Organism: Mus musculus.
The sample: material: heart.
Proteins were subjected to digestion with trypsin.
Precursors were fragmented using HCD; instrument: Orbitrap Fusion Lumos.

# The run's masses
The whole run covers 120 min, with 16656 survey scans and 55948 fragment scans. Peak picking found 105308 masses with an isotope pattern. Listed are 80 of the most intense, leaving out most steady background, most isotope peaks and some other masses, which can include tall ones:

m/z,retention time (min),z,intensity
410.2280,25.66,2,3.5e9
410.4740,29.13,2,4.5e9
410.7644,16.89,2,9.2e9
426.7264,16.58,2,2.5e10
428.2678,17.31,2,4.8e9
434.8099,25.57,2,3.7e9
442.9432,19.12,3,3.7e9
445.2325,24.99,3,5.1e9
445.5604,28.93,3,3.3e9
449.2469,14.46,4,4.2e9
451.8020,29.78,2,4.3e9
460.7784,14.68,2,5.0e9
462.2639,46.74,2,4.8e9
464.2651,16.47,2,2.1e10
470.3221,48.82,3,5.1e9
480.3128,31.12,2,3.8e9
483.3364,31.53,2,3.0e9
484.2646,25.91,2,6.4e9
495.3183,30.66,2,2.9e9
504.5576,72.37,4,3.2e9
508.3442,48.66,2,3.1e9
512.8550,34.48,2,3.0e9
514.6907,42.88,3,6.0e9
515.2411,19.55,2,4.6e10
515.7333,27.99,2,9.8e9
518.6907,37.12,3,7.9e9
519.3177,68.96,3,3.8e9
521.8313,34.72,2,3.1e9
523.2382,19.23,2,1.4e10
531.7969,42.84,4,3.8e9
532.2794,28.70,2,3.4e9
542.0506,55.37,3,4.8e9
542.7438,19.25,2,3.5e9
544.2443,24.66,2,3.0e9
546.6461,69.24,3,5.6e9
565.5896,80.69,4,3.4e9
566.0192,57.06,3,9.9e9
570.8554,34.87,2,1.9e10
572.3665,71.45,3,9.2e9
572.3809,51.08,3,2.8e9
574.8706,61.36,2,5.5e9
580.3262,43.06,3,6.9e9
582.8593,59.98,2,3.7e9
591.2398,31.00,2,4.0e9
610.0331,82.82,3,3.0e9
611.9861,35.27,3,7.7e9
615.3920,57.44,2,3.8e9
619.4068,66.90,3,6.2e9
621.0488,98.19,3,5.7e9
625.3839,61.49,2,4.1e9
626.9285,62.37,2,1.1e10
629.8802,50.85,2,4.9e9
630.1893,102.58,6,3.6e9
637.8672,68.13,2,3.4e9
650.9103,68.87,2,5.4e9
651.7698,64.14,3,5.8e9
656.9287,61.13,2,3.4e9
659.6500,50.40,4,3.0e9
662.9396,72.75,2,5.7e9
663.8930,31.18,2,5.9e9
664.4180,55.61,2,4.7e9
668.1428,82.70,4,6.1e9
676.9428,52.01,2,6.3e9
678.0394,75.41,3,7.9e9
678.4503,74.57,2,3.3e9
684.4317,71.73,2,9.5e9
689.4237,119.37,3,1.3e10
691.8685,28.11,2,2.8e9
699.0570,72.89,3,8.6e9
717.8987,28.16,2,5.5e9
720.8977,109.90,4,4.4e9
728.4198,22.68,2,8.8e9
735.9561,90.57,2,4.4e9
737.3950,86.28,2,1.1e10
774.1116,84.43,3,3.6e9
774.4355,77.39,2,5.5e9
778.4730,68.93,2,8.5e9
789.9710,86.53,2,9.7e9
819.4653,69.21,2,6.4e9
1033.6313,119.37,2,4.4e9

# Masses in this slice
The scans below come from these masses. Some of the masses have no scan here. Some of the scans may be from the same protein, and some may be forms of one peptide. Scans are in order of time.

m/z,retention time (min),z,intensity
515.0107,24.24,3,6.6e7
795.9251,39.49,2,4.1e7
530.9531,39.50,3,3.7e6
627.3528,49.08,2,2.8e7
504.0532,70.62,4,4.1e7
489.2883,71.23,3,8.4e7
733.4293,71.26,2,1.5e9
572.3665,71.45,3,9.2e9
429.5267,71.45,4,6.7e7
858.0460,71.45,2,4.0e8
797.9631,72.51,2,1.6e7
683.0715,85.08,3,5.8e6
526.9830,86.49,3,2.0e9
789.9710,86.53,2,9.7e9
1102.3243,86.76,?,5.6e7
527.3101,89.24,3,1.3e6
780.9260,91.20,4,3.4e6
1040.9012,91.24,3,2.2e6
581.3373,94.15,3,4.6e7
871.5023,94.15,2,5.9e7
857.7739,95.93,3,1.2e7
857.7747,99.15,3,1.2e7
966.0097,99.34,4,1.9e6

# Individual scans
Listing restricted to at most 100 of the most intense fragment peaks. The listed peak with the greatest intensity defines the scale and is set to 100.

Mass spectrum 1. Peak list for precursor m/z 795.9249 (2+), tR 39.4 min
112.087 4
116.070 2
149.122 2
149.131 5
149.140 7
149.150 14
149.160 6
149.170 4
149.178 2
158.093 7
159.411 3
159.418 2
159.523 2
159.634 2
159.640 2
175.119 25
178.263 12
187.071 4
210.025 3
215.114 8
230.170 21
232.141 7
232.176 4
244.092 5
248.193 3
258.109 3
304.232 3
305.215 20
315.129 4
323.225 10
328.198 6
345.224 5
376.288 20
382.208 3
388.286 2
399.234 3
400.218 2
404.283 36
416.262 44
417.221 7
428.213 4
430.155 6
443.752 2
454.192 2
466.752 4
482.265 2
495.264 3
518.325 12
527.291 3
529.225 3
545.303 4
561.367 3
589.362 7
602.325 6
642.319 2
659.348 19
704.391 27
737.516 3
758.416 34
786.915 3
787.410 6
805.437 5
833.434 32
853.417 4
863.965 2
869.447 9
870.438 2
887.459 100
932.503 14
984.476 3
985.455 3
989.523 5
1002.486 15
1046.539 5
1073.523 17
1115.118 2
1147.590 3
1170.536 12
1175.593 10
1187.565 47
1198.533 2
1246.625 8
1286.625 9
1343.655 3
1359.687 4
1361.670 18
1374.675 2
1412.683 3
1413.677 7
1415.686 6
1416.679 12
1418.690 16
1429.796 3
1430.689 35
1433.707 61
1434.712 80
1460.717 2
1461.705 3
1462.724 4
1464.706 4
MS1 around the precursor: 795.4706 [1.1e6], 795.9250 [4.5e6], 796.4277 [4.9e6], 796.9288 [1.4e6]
Ions assigned:
y1: 175.119
y2: 232.141
y3: 345.224
y4: 416.262
y5: 545.303
y6: 602.325
y7: 659.348
y8: 758.416
y9: 887.459
y10: 1002.486
y11: 1073.523
y12: 1187.565
b1: 404.283
b2: 518.325
b3: 589.362
b4: 704.391
b5: 833.434
b6: 932.503
b7: 989.523
b8: 1046.539
b9: 1175.593
b10: 1246.625
y1-NH3: 158.093
y2-NH3: 215.114
y3-NH3: 328.198
y4-NH3: 399.234
y5-H2O: 527.291
y7-NH3: 642.319
y9-H2O: 869.447
y9-NH3: 870.438
y10-H2O: 984.476
y10-NH3: 985.455
y12-NH3: 1170.536
a1: 376.288
a3: 561.367
a5: 805.437
a9: 1147.590
prec-H2O^2: 786.915
prec-NH3^2: 787.410
int. AD: 187.071
int. GGE: 244.092
int. GEA: 258.109
int. GGEA: 315.129
int. NADE: 430.155
Imm-R-NH3: 112.087
tag ion: 305.215
Assignment: [TMTpro]-VNADEVGGEALGR (confidence 99%)
Source protein: a variant or close relative of Hemoglobin subunit beta-1 (Hbb-b1, P02088)

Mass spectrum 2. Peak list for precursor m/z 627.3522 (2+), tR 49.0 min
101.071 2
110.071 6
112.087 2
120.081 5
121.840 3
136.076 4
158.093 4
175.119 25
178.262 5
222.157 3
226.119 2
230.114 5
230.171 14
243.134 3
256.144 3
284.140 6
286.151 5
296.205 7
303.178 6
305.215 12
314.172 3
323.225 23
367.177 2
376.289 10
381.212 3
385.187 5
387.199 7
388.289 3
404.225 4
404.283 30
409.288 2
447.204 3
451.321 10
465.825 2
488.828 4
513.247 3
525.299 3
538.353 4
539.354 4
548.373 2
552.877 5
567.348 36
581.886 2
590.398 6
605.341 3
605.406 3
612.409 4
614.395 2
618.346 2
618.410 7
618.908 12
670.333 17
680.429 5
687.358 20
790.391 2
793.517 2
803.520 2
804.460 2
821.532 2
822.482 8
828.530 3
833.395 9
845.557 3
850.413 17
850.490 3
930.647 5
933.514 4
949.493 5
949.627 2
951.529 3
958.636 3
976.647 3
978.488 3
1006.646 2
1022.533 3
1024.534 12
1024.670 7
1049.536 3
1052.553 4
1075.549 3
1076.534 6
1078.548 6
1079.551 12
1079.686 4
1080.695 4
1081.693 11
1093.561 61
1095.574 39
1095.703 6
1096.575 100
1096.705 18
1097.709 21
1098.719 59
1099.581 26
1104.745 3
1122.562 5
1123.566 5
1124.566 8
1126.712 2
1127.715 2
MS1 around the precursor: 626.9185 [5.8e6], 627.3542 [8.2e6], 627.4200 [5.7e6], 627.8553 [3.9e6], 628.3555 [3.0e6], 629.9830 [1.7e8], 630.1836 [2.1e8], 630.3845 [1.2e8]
Ions assigned:
y1: 175.119
y2: 303.178
y3: 404.225
y5: 687.358
b1: 404.283
b2: 567.348
b5: 951.529
y1-NH3: 158.093
y2-NH3: 286.151
y3-NH3: 387.199
y5-NH3: 670.333
y6-NH3: 833.395
b5-H2O: 933.514
a1: 376.289
a2: 539.354
prec-H2O^2: 618.346
int. PWT-H2O: 367.177
int. PWT: 385.187
int. YPW: 447.204
int. PWTQ: 513.247
Imm-Q: 101.071
Imm-R-NH3: 112.087
Imm-Y: 136.076
tag ion: 305.215
Assignment: [TMTpro]-VYPWTQR (confidence 98%)
Source protein: Hemoglobin subunit beta-1 (Hbb-b1, P02088) (or a close relative)

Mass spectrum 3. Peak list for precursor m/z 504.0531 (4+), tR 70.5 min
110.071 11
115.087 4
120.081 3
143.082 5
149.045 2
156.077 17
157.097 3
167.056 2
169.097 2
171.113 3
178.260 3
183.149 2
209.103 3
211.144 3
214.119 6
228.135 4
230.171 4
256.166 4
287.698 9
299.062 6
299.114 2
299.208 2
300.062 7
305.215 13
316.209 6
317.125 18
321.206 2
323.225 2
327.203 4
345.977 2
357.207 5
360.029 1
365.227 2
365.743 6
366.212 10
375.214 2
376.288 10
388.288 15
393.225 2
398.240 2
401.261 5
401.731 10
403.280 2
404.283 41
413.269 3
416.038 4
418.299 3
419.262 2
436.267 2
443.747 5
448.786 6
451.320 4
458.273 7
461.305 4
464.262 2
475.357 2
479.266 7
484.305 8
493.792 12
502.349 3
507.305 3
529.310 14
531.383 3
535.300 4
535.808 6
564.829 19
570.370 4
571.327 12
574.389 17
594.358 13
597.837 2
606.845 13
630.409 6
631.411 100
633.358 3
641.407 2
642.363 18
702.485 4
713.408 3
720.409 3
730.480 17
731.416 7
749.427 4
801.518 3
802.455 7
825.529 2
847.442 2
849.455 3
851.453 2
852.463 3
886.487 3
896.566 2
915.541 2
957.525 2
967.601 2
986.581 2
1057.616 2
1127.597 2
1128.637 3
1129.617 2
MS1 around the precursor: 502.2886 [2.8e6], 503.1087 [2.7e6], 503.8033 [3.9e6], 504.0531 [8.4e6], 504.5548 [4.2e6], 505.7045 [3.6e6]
Ions assigned:
y1: 156.077
y8^2: 606.845
y9^2: 642.363
y11^2: 720.409
b1: 404.283
b3: 574.389
b4: 631.411
b5: 730.480
b6: 801.518
y8-H2O^2: 597.837
y9-H2O^2: 633.358
a1: 376.288
a2: 475.357
a5: 702.485
int. VAG: 228.135
int. VAGV: 327.203
Imm-H: 110.071
tag ion: 305.215
Assignment: [TMTpro]-VVAGVAT[Dehydrated]ALGHK[TMTpro]YH (confidence 25%)
Source protein: a variant or close relative of Hemoglobin subunit beta-1 (Hbb-b1, P02088), if the peptide is right

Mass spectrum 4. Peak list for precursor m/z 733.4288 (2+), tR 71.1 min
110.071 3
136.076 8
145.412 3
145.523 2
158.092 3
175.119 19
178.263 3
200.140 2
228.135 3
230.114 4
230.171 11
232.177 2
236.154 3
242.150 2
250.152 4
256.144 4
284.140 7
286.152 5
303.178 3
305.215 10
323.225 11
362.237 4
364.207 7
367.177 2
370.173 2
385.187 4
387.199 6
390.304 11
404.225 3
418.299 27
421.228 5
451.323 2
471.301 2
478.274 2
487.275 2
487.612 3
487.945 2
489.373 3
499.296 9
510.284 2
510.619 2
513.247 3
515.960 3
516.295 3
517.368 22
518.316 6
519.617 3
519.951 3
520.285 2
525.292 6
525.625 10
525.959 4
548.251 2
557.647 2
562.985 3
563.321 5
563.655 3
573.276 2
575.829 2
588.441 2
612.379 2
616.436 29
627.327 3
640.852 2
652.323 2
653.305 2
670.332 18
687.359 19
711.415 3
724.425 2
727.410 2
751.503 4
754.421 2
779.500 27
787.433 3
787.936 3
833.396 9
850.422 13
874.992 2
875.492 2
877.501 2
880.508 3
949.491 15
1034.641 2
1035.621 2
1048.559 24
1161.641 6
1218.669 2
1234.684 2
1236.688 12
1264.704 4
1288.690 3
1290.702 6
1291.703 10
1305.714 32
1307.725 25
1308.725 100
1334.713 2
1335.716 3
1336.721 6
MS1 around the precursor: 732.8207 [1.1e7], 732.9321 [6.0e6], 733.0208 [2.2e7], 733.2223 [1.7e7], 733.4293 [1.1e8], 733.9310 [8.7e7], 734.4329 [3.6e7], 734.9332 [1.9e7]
Against scan 2, this peptide measures about 212.15 Da heavier. Recurring here: that scan's y1, y2, y3 and y5. Shifted by that mass: that scan's b1 to 616.436 (b3 here), b2 to 779.500 (b4 here).
Ions assigned:
y1: 175.119
y2: 303.178
y3: 404.225
y5: 687.359
y6: 850.422
y7: 949.491
y8: 1048.559
b1: 418.299
b2: 517.368
b3: 616.436
b4: 779.500
y1-NH3: 158.092
y2-NH3: 286.152
y3-NH3: 387.199
y4-NH3: 573.276
y5-NH3: 670.332
y6-NH3: 833.396
a1: 390.304
a2: 489.373
a3: 588.441
a4: 751.503
prec-H2O^2: 724.425
int. PWT-H2O: 367.177
int. PWT: 385.187
int. PWTQ: 513.247
int. YPWT: 548.251
Imm-Y: 136.076
tag ion: 305.215
Assignment: [TMTpro]-LVVYPWTQR (confidence 99%)
Source protein: Hemoglobin subunit beta-1 (Hbb-b1, P02088) (or a close relative)

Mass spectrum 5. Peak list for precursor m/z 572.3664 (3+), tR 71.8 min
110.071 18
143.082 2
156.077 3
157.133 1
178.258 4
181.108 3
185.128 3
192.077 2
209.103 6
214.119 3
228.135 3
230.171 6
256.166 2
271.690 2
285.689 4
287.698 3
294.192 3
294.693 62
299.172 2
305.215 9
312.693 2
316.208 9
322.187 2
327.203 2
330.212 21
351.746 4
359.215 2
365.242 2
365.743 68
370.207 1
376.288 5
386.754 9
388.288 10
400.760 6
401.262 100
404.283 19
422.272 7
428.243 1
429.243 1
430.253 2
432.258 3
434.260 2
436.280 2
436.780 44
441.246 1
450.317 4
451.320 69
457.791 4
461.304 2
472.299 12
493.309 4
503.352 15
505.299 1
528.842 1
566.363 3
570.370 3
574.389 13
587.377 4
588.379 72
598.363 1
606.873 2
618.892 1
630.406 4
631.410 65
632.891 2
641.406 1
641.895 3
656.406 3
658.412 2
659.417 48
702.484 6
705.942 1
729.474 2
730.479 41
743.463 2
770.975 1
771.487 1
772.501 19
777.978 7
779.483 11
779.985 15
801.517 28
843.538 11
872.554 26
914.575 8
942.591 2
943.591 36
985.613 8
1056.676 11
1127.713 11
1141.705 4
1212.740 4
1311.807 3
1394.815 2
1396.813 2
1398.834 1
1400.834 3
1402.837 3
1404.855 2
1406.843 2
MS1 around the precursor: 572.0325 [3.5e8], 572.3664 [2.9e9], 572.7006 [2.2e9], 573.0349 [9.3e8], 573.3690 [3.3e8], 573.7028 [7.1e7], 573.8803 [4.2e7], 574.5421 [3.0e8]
Ions assigned:
y1: 451.320
y2: 588.379
y2^2: 294.693
y3: 659.417
y3^2: 330.212
y4: 772.501
y4^2: 386.754
y5: 843.538
y5^2: 422.272
y6: 914.575
y6^2: 457.791
y7: 985.613
y7^2: 493.309
y9: 1141.705
y10: 1212.740
y10^2: 606.873
y11: 1311.807
y11^2: 656.406
b1: 404.283
b2: 503.352
b3: 574.389
b4: 631.410
b5: 730.479
b6: 801.517
b7: 872.554
b8: 943.591
b9: 1056.676
b10: 1127.713
b11^2: 632.891
y2-H2O: 570.370
y3-H2O: 641.406
y10-NH3^2: 598.363
a1: 376.288
a5: 702.484
prec-H2O^3: 566.363
int. AA: 143.082
int. AL-CO: 157.133
int. AH-CO: 181.108
int. AL: 185.128
int. AH: 209.103
int. AAA: 214.119
int. VAG: 228.135
int. AAL: 256.166
int. AGVA: 299.172
int. LAH: 322.187
int. VAGV: 327.203
Imm-H: 110.071
tag ion: 305.215
Assignment: [TMTpro]-VVAGVAAALAHK[TMTpro] (confidence 99%)
Source protein: a variant or close relative of Hemoglobin subunit beta-1 (Hbb-b1, P02088)

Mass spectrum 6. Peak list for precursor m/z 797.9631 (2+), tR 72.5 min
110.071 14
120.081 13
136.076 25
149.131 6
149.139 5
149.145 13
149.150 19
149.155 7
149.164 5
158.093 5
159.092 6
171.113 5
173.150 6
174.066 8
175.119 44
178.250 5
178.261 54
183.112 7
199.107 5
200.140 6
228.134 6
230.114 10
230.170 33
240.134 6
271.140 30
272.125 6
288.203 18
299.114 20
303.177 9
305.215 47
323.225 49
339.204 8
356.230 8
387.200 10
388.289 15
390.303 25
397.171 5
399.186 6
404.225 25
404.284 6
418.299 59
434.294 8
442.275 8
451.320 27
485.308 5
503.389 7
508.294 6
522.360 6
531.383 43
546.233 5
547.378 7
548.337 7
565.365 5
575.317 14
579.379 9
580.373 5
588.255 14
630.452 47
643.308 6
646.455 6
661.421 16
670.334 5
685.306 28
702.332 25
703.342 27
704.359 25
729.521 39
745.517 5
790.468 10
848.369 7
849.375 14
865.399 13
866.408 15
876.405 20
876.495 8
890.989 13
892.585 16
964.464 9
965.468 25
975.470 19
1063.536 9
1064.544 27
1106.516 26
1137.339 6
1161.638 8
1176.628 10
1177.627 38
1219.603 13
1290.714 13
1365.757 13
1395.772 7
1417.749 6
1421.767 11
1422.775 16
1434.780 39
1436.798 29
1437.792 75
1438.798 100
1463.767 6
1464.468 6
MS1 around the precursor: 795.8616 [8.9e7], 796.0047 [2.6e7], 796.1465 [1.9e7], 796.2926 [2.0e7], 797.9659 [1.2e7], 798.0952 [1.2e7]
Ions assigned:
y1: 175.119
y2: 303.177
y3: 404.225
y6: 866.408
y8: 1064.544
y9: 1177.627
b1: 418.299
b2: 531.383
b3: 630.452
b4: 729.521
b5: 892.585
y1-NH3: 158.093
y3-NH3: 387.200
a1: 390.303
a2: 503.389
Imm-Y: 136.076
Imm-W: 159.092
tag ion: 305.215
Assignment: [TMTpro]-LLVVYPW[Oxidation]TQR (confidence 30%); [TMTpro]-LLVVYP[Oxidation]WTQR (confidence 10%)
Too few site-determining ions to place the modification firmly.
Source protein: Hemoglobin subunit beta-1 (Hbb-b1, P02088) (or a close relative), if the peptide is right

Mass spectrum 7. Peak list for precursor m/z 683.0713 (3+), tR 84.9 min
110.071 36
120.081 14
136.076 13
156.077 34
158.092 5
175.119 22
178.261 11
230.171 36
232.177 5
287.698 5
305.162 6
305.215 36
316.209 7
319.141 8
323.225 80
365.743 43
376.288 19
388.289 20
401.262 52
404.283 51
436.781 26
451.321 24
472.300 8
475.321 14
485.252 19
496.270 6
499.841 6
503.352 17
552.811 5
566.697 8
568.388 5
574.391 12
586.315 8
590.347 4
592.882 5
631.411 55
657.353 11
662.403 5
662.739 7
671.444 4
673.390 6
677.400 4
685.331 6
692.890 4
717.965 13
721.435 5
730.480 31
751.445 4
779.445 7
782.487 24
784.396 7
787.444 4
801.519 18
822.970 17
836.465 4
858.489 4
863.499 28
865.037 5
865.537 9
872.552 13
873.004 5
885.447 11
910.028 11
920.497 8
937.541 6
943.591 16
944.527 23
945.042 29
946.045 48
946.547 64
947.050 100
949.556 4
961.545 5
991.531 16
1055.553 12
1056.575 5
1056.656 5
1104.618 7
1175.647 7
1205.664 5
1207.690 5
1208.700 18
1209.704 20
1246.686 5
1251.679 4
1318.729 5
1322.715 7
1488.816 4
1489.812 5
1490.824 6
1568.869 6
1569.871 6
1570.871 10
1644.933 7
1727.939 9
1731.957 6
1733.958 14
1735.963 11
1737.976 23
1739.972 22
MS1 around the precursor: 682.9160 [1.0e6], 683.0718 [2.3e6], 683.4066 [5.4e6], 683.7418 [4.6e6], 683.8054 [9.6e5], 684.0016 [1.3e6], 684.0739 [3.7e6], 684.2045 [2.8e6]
Ions assigned:
y1: 156.077
y2: 319.141
y3: 751.445
y8: 1246.686
b1: 404.283
b2: 503.352
b3: 574.391
b4: 631.411
b5: 730.480
b6: 801.519
b12^2: 865.037
a1: 376.288
prec-NH3^3: 677.400
Imm-H: 110.071
Imm-Y: 136.076
tag ion: 305.215
b12^2 isotope: 865.537
Assignment: [TMTpro]-VVAGVATALGH[Oxidation]K[TMTpro]YH (confidence 35%); [TMTpro]-VVAGVAATLGH[Oxidation]K[TMTpro]YH (confidence 35%)
The peaks leave doubt about the order of one residue pair.
Source protein: a variant or close relative of Hemoglobin subunit beta-1 (Hbb-b1, P02088), if the peptide is right

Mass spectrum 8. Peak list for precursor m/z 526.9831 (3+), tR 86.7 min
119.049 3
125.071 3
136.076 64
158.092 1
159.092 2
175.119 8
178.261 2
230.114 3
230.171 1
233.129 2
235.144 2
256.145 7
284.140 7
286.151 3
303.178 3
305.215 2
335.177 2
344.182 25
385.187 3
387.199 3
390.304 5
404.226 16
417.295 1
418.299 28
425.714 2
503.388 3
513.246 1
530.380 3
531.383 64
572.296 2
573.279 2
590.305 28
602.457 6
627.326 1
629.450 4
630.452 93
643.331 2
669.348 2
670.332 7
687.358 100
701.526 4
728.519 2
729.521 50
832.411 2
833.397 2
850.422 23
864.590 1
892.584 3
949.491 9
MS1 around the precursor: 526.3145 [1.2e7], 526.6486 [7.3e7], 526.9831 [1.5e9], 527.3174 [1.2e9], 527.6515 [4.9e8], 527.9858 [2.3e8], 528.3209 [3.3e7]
Relative to scan 4, this peptide measures about 113.08 Da heavier. The peaks in common include that scan's b1, y1, y2, y3, y5, y6 and y7. Shifted by that mass: scan 4's b2 to 630.452 (b3 here), b3 to 729.521 (b4 here), b4 to 892.584 (b5 here).
Ions assigned:
y1: 175.119
y2: 303.178
y3: 404.226
y4: 590.305
y5: 687.358
y5^2: 344.182
y6: 850.422
y6^2: 425.714
y7: 949.491
b1: 418.299
b2: 531.383
b3: 630.452
b4: 729.521
b5: 892.584
y1-NH3: 158.092
y2-NH3: 286.151
y3-NH3: 387.199
y4-H2O: 572.296
y4-NH3: 573.279
y5-H2O: 669.348
y5-NH3: 670.332
y5-H2O^2: 335.177
y6-H2O: 832.411
y6-NH3: 833.397
a1: 390.304
a2: 503.388
a3: 602.457
a4: 701.526
a5: 864.590
int. TQ: 230.114
int. PW-CO: 256.145
int. PW: 284.140
int. PWT: 385.187
int. PWTQ: 513.246
Imm-Y: 136.076
Imm-W: 159.092
tag ion: 305.215
Assignment: [TMTpro]-LLVVYPWTQR (confidence 99%)
Source protein: Hemoglobin subunit beta-1 (Hbb-b1, P02088) (or a close relative)

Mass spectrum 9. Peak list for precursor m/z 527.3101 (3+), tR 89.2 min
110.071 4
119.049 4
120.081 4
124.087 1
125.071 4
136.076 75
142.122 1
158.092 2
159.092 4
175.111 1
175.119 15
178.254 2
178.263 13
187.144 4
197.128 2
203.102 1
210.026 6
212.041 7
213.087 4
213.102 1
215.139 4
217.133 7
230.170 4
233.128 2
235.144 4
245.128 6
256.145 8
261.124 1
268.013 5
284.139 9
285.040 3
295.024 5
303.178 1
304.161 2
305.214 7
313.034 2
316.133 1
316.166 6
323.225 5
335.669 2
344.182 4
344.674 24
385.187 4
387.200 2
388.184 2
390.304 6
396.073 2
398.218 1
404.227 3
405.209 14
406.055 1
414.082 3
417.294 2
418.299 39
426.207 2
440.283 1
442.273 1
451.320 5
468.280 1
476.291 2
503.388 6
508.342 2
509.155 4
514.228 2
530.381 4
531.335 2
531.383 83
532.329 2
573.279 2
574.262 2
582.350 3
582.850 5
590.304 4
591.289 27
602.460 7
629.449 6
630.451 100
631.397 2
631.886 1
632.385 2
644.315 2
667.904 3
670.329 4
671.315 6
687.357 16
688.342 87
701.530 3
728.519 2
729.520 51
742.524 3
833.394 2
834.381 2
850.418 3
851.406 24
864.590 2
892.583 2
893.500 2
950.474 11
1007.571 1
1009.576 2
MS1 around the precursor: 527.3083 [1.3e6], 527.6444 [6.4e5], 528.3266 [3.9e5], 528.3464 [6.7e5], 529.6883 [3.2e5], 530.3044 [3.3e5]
Compared with scan 8, this peptide measures about 0.98 Da heavier. Shared peaks include that scan's b1, b2, b3, b4, b5 and y1. Moved by the same mass, divided by the ion's charge: that scan's y2 to 304.161, y3 to 405.209, y4 to 591.289, y5 to 688.342, y5^2 to 344.674.
Ions assigned:
y1: 175.119
y2: 304.161
y3: 405.209
y4: 591.289
y5: 688.342
y5^2: 344.674
y6: 851.406
y6^2: 426.207
y7: 950.474
b1: 418.299
b2: 531.383
b3: 630.451
b4: 729.520
b5: 892.583
y1-NH3: 158.092
y3-H2O: 387.200
y3-NH3: 388.184
y4-H2O: 573.279
y4-NH3: 574.262
y5-H2O: 670.329
y5-NH3: 671.315
y5-H2O^2: 335.669
y6-H2O: 833.394
y6-NH3: 834.381
a1: 390.304
a2: 503.388
a3: 602.460
a4: 701.530
a5: 864.590
int. YP-CO: 233.128
int. PW-CO: 256.145
int. YP: 261.124
int. PW: 284.139
int. PWT: 385.187
int. PWTQ[Deamidated]: 514.228
Imm-Y: 136.076
Imm-W: 159.092
tag ion: 305.214
Assignment: [TMTpro]-LLVVYPWTQ[Deamidated]R (confidence 98%)
Source protein: Hemoglobin subunit beta-1 (Hbb-b1, P02088) (or a close relative)

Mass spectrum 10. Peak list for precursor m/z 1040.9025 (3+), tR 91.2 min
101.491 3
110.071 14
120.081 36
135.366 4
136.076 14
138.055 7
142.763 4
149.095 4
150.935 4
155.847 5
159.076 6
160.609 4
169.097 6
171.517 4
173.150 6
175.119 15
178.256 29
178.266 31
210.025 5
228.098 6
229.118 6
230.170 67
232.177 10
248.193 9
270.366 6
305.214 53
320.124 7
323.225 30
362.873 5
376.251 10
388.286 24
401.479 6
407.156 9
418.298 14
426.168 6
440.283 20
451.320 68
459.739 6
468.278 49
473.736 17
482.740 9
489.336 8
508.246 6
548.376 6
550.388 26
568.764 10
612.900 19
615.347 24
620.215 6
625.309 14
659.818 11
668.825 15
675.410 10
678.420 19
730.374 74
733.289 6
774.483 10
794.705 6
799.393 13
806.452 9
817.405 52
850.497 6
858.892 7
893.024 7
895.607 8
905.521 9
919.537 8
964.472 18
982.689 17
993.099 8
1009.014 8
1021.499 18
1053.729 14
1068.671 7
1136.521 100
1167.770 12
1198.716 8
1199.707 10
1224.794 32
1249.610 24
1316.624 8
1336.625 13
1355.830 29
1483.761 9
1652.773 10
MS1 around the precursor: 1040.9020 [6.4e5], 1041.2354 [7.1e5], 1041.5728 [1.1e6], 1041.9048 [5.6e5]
Ions assigned:
y1: 451.320
y2: 550.388
y3: 982.689
y4: 1053.729
y5: 1167.770
y6: 1224.794
y6^2: 612.900
y7: 1355.830
y7^2: 678.420
y12^2: 893.024
b1: 468.278
b2: 615.347
b3: 730.374
b4: 817.405
b5: 964.472
b6: 1021.499
b7: 1136.521
b8: 1249.610
b13: 1652.773
b4-H2O: 799.393
a1: 440.283
int. SA: 159.076
int. DL: 229.118
int. FGD: 320.124
int. DSFG: 407.156
int. GNAK[TMTpro]: 675.410
Imm-F: 120.081
Imm-Y: 136.076
tag ion: 305.214
Assignment: [TMTpro]-YFDSFGDLSSASAIMGNAK[TMTpro]VK[TMTpro] (confidence 99%)
Source protein: Hemoglobin subunit beta-1 (Hbb-b1, P02088) (or a close relative)

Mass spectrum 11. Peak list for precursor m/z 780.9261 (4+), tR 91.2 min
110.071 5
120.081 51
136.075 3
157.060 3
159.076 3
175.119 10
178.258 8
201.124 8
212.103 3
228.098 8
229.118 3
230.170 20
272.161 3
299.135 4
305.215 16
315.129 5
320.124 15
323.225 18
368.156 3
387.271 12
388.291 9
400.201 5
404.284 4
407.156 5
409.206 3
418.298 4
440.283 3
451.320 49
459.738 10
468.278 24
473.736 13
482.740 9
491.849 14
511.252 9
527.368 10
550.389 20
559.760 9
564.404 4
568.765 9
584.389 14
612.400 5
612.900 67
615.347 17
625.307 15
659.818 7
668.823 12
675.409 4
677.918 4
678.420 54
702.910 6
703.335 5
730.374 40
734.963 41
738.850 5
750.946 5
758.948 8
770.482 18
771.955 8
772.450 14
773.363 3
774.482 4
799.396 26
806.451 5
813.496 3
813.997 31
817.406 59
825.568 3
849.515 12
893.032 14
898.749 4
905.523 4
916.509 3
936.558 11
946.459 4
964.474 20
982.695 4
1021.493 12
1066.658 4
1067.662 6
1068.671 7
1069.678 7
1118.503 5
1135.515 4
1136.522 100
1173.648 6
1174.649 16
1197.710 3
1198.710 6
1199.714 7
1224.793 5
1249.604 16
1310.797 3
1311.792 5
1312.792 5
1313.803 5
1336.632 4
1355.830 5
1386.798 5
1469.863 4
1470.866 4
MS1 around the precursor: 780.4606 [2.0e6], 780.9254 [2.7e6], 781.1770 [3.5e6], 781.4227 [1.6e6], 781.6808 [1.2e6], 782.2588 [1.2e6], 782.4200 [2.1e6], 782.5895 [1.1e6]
The same neutral mass as scan 10, at another charge and at about the same time. Shared peaks include scan 10's y1, y2, y3, y6, y6^2, y7, y7^2 and y12^2.
Ions assigned:
y1: 451.320
y2: 550.389
y3: 982.695
y3^2: 491.849
y4^2: 527.368
y5^2: 584.389
y6: 1224.793
y6^2: 612.900
y7: 1355.830
y7^2: 678.420
y8^2: 734.963
y9^2: 770.482
y10^2: 813.997
y11^2: 849.515
y12^2: 893.032
b1: 468.278
b2: 615.347
b3: 730.374
b4: 817.406
b5: 964.474
b6: 1021.493
b7: 1136.522
b8: 1249.604
b9: 1336.632
b4-H2O: 799.396
b5-H2O: 946.459
b7-H2O: 1118.503
a1: 440.283
int. SA: 159.076
int. LS: 201.124
int. DL: 229.118
int. SAI: 272.161
int. FGD: 320.124
int. DSFG: 407.156
int. GNAK[TMTpro]: 675.409
Imm-F: 120.081
Imm-Y: 136.075
tag ion: 305.215
Assignment: [TMTpro]-YFDSFGDLSSASAIMGNAK[TMTpro]VK[TMTpro] (confidence 99%)
Source protein: Hemoglobin subunit beta-1 (Hbb-b1, P02088) (or a close relative)

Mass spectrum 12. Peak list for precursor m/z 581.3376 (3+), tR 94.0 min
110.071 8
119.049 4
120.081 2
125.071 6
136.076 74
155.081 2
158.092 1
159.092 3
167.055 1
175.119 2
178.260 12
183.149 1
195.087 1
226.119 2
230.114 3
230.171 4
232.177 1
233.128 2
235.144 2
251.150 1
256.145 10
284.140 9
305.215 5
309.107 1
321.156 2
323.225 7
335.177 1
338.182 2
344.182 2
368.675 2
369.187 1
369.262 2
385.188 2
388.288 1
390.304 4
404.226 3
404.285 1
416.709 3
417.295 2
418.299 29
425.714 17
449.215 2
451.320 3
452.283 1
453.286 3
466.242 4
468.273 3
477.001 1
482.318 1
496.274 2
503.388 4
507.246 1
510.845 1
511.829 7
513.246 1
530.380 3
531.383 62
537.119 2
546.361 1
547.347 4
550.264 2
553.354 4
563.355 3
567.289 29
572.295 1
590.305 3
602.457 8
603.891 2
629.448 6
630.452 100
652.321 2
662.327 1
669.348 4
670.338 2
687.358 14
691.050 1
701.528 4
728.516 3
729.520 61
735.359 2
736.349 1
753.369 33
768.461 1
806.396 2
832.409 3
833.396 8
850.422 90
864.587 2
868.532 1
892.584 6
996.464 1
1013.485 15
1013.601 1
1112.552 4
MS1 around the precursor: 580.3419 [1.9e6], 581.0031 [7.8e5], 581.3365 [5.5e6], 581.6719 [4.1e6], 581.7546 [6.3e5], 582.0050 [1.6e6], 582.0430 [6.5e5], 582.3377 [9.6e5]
Compared with scan 8, this peptide measures about 163.06 Da heavier. Shared peaks include scan 8's b1, b2, b3, b4 and b5. Moved by the same mass: scan 8's y1 to 338.182 (y2 here), y2 to 466.242 (y3 here), y3 to 567.289 (y4 here), y4 to 753.369 (y5 here), y5 to 850.422 (y6 here).
Ions assigned:
y2: 338.182
y3: 466.242
y4: 567.289
y5: 753.369
y6: 850.422
y6^2: 425.714
y7: 1013.485
y7^2: 507.246
y8: 1112.552
b1: 418.299
b2: 531.383
b3: 630.452
b4: 729.520
b5: 892.584
y2-NH3: 321.156
y3-NH3: 449.215
y4-NH3: 550.264
y5-H2O: 735.359
y5-NH3: 736.349
y5-NH3^2: 368.675
y6-H2O: 832.409
y6-NH3: 833.396
y6-H2O^2: 416.709
y7-NH3: 996.464
a1: 390.304
a2: 503.388
a3: 602.457
a4: 701.528
a5: 864.587
int. TQ: 230.114
int. PW-CO: 256.145
int. PW: 284.140
int. PWT: 385.188
int. PWTQ: 513.246
int. WTQR: 572.295
int. PWTQR: 669.348
Imm-Y: 136.076
Imm-W: 159.092
tag ion: 305.215
Assignment: [TMTpro]-LLVVYPWTQRY (confidence 99%)
Source protein: Hemoglobin subunit beta-1 (Hbb-b1, P02088) (or a close relative)

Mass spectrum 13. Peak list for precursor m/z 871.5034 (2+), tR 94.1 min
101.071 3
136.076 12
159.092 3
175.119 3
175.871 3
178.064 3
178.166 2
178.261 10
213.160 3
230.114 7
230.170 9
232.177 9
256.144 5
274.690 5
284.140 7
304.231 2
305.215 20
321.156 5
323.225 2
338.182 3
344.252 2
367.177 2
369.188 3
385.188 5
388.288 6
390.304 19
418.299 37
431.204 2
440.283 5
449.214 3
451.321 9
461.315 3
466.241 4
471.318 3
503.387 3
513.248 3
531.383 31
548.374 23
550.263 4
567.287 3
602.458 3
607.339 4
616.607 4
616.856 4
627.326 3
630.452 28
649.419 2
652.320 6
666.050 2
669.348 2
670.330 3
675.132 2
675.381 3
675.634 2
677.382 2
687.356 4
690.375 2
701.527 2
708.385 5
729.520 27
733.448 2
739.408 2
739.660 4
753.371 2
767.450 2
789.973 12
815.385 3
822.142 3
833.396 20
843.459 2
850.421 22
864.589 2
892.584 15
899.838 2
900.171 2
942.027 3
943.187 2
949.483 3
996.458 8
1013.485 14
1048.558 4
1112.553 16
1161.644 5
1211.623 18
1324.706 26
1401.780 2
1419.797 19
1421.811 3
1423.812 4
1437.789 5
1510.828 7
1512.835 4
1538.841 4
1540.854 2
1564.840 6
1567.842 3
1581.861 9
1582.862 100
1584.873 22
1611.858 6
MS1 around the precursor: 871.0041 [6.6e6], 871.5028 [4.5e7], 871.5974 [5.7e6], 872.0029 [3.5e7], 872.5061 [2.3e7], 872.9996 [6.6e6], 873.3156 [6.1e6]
Same neutral mass as scan 12, in a different charge state and at about the same time. Shared peaks include that scan's b5, y2, y3, y4, y5, y6, y7 and y8.
Ions assigned:
y2: 338.182
y3: 466.241
y4: 567.287
y5: 753.371
y6: 850.421
y7: 1013.485
y8: 1112.553
y9: 1211.623
y10: 1324.706
b1: 418.299
b2: 531.383
b3: 630.452
b4: 729.520
b5: 892.584
y2-NH3: 321.156
y3-NH3: 449.214
y4-NH3: 550.263
y6-NH3: 833.396
y7-NH3: 996.458
a1: 390.304
a2: 503.387
a3: 602.458
a4: 701.527
a5: 864.589
int. LV: 213.160
int. TQ: 230.114
int. PW-CO: 256.144
int. PW: 284.140
int. PWT-H2O: 367.177
int. PWT: 385.188
int. PWTQ: 513.248
int. PWTQR: 669.348
Imm-Q: 101.071
Imm-Y: 136.076
Imm-W: 159.092
tag ion: 305.215
Assignment: [TMTpro]-LLVVYPWTQRY (confidence 99%)
Source protein: Hemoglobin subunit beta-1 (Hbb-b1, P02088) (or a close relative)

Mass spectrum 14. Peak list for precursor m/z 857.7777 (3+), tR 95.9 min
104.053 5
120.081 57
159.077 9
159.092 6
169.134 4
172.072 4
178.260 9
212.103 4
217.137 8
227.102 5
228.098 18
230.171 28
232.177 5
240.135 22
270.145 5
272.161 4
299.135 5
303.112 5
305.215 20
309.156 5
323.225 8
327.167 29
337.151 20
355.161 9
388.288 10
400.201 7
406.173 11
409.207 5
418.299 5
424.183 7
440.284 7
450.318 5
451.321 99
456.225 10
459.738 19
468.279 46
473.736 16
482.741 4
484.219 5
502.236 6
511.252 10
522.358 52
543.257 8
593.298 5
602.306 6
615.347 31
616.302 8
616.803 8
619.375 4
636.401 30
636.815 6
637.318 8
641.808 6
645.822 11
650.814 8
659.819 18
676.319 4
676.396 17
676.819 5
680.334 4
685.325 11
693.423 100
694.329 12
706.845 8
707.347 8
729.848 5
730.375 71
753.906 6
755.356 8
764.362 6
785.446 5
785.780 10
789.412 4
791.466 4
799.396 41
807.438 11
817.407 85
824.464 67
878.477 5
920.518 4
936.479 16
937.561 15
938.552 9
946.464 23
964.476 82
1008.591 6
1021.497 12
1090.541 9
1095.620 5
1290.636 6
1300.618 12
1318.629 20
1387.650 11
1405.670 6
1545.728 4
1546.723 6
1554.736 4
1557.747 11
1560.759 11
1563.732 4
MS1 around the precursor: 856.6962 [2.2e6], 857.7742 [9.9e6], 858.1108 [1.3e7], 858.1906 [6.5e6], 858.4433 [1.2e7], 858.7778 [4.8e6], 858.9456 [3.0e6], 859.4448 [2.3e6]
Relative to scan 11, this peptide measures about 549.36 Da lighter. Shared peaks include that scan's b1, b2, b3, b4, b5, b6 and y1.
Ions assigned:
y1: 451.321
y2: 522.358
y3: 636.401
y4: 693.423
y5: 824.464
y7: 1008.591
y8: 1095.620
b1: 468.279
b2: 615.347
b3: 730.375
b4: 817.407
b5: 964.476
b6: 1021.497
b9: 1318.629
b10: 1405.670
b12: 1563.732
y3-NH3: 619.375
y4-NH3: 676.396
y5-NH3: 807.438
y6-NH3: 920.518
b4-H2O: 799.396
b5-H2O: 946.464
b9-H2O: 1300.618
b10-H2O: 1387.650
b12-H2O: 1545.728
a1: 440.284
a4: 789.412
a5: 936.479
a9: 1290.636
int. SA: 159.077
int. GN: 172.072
int. SAI: 272.161
int. MGN: 303.112
int. GD[Dehydrated]LS: 355.161
Imm-M: 104.053
Imm-F: 120.081
tag ion: 305.215
b12-H2O isotope: 1546.723
Assignment: [TMTpro]-YFDSFGD[Dehydrated]LSSASAIMGNAK[TMTpro] (confidence 80%); [TMTpro]-YFDSFGDLS[Dehydrated]SASAIMGNAK[TMTpro] (confidence 5%)
Too few site-determining ions to place the modification firmly.
Source protein: Hemoglobin subunit beta-1 (Hbb-b1, P02088) (or a close relative)

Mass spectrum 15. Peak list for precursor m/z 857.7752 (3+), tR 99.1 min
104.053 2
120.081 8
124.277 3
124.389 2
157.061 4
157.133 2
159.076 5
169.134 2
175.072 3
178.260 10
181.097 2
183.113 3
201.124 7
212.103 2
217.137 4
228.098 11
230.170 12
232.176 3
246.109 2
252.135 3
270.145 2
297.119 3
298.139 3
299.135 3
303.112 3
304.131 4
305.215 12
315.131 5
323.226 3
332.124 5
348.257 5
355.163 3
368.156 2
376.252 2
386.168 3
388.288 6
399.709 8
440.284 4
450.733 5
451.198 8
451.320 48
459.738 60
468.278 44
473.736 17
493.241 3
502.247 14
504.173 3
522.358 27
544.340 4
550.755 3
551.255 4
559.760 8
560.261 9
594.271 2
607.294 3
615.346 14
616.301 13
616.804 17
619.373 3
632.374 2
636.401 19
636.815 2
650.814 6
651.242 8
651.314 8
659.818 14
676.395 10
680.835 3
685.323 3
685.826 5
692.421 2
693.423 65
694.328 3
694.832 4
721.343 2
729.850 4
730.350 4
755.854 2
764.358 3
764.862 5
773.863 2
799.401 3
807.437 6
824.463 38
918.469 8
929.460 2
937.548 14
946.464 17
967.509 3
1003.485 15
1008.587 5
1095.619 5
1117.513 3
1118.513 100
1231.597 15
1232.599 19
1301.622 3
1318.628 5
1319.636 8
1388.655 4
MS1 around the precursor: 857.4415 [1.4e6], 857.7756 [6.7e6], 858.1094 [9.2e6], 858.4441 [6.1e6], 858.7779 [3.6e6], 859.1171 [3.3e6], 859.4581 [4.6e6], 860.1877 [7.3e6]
Relative to scan 11, the neutral mass is about 549.37 Da lighter. Recurring here: scan 11's b1, b2 and y1.
Ions assigned:
y1: 451.320
y2: 522.358
y3: 636.401
y4: 693.423
y5: 824.463
y6: 937.548
y7: 1008.587
y8: 1095.619
b1: 468.278
b2: 615.346
b4: 799.401
b5: 946.464
b6: 1003.485
b7: 1118.513
b8: 1231.597
b9: 1318.628
y3-NH3: 619.373
y4-NH3: 676.395
y5-NH3: 807.437
a1: 440.284
a5: 918.469
int. SS-H2O: 157.061
int. SA: 159.076
int. SS: 175.072
int. LS-H2O: 183.113
int. LS: 201.124
int. SSA-H2O: 228.098
int. SSA: 246.109
int. MGN: 303.112
int. FD[Dehydrated]S: 332.124
Imm-M: 104.053
Imm-F: 120.081
tag ion: 305.215
b8 isotope: 1232.599
b9 isotope: 1319.636
Assignment: [TMTpro]-YFD[Dehydrated]SFGDLSSASAIMGNAK[TMTpro] (confidence 60%); [TMTpro]-YFDS[Dehydrated]FGDLSSASAIMGNAK[TMTpro] (confidence 25%)
Too few site-determining ions to place the modification firmly.
Source protein: Hemoglobin subunit beta-1 (Hbb-b1, P02088) (or a close relative)

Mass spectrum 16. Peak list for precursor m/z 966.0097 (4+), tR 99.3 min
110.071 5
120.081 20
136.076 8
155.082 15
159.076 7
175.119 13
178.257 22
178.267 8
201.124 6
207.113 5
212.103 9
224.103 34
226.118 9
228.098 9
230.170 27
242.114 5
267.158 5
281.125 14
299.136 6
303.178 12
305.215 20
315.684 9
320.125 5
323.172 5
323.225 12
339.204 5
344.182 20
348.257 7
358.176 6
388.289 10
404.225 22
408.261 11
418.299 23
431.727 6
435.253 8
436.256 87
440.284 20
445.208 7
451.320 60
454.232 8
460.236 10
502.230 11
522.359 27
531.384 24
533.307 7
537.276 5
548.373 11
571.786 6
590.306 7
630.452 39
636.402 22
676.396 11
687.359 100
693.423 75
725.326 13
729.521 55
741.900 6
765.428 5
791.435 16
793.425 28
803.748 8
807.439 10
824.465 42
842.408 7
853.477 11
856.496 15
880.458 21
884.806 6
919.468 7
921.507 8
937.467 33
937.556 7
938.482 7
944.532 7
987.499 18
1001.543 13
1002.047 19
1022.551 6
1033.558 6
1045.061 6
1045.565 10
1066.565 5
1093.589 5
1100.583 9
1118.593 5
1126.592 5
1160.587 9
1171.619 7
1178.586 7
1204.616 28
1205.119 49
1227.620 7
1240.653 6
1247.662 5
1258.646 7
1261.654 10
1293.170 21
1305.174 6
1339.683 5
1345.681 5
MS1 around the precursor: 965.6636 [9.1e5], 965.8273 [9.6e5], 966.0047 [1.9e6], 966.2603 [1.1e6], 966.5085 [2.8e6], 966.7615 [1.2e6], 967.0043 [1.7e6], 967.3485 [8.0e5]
Compared with scan 13, the neutral mass is about 2119.02 Da heavier. Shared peaks include scan 13's b1, b2, b3 and b4.
Ions assigned:
y1: 451.320
y2: 522.359
y3: 636.402
y4: 693.423
y5: 824.465
y6: 937.556
b1: 418.299
b2: 531.384
b3: 630.452
b4: 729.521
b13^2: 1001.543
b14^2: 1045.061
b15^2: 1118.593
b17^2: 1204.616
y4-NH3: 676.396
y5-NH3: 807.439
y5-NH3^2: 404.225
b20-NH3^2: 1339.683
int. FGD: 320.125
Imm-F: 120.081
Imm-Y: 136.076
tag ion: 305.215
b13^2 isotope: 1002.047
b14^2 isotope: 1045.565
b17^2 isotope: 1205.119
Assignment: [TMTpro]-LLVVYPW[Oxidation]TQRYFDSFGDLSSASAIMGNAK[TMTpro] (confidence 55%); [TMTpro]-LLVVYP[Oxidation]WTQRYFDSFGDLSSASAIMGNAK[TMTpro] (confidence 15%)
Too few site-determining ions to place the modification firmly.
Source protein: Hemoglobin subunit beta-1 (Hbb-b1, P02088) (or a close relative), if the peptide is right

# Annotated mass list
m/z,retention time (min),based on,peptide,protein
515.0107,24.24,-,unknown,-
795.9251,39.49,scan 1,[TMTpro]-VNADEVGGEALGR,a variant or close relative of Hbb-b1
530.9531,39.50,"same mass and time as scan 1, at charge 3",[TMTpro]-VNADEVGGEALGR,a variant or close relative of Hbb-b1
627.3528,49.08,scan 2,[TMTpro]-VYPWTQR,Hbb-b1 (or a close relative)
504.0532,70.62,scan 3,[TMTpro]-VVAGVAT[Dehydrated]ALGHK[TMTpro]YH (only a guess),"a variant or close relative of Hbb-b1, if the peptide is right"
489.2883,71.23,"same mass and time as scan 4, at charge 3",[TMTpro]-LVVYPWTQR,Hbb-b1 (or a close relative)
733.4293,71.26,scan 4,[TMTpro]-LVVYPWTQR,Hbb-b1 (or a close relative)
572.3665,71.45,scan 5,[TMTpro]-VVAGVAAALAHK[TMTpro],a variant or close relative of Hbb-b1
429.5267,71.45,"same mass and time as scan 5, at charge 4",[TMTpro]-VVAGVAAALAHK[TMTpro],a variant or close relative of Hbb-b1
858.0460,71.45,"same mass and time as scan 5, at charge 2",[TMTpro]-VVAGVAAALAHK[TMTpro],a variant or close relative of Hbb-b1
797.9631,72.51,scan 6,[TMTpro]-LLVVYPW[Oxidation]TQR (only a guess),"Hbb-b1 (or a close relative), if the peptide is right"
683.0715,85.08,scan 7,[TMTpro]-VVAGVATALGH[Oxidation]K[TMTpro]YH (only a guess),"a variant or close relative of Hbb-b1, if the peptide is right"
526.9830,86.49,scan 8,[TMTpro]-LLVVYPWTQR,Hbb-b1 (or a close relative)
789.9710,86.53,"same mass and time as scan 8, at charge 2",[TMTpro]-LLVVYPWTQR,Hbb-b1 (or a close relative)
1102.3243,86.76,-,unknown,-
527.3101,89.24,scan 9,[TMTpro]-LLVVYPWTQ[Deamidated]R,Hbb-b1 (or a close relative)
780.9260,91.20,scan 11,[TMTpro]-YFDSFGDLSSASAIMGNAK[TMTpro]VK[TMTpro],Hbb-b1 (or a close relative)
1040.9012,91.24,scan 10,[TMTpro]-YFDSFGDLSSASAIMGNAK[TMTpro]VK[TMTpro],Hbb-b1 (or a close relative)
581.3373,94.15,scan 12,[TMTpro]-LLVVYPWTQRY,Hbb-b1 (or a close relative)
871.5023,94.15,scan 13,[TMTpro]-LLVVYPWTQRY,Hbb-b1 (or a close relative)
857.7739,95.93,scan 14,[TMTpro]-YFDSFGD[Dehydrated]LSSASAIMGNAK[TMTpro] (site uncertain),Hbb-b1 (or a close relative)
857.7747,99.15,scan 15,[TMTpro]-YFD[Dehydrated]SFGDLSSASAIMGNAK[TMTpro] (site uncertain),Hbb-b1 (or a close relative)
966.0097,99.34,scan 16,[TMTpro]-LLVVYPW[Oxidation]TQRYFDSFGDLSSASAIMGNAK[TMTpro] (uncertain),"Hbb-b1 (or a close relative), if the peptide is right"

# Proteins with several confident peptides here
- Scans 1, 2, 4, 5, 8, 9, 10, 11, 12, 13, 14 and 15: 8 peptides of Hemoglobin subunit beta-1 (Hbb-b1, P02088) or of its close relatives. Scans 3, 6, 7 and 16 may belong here too.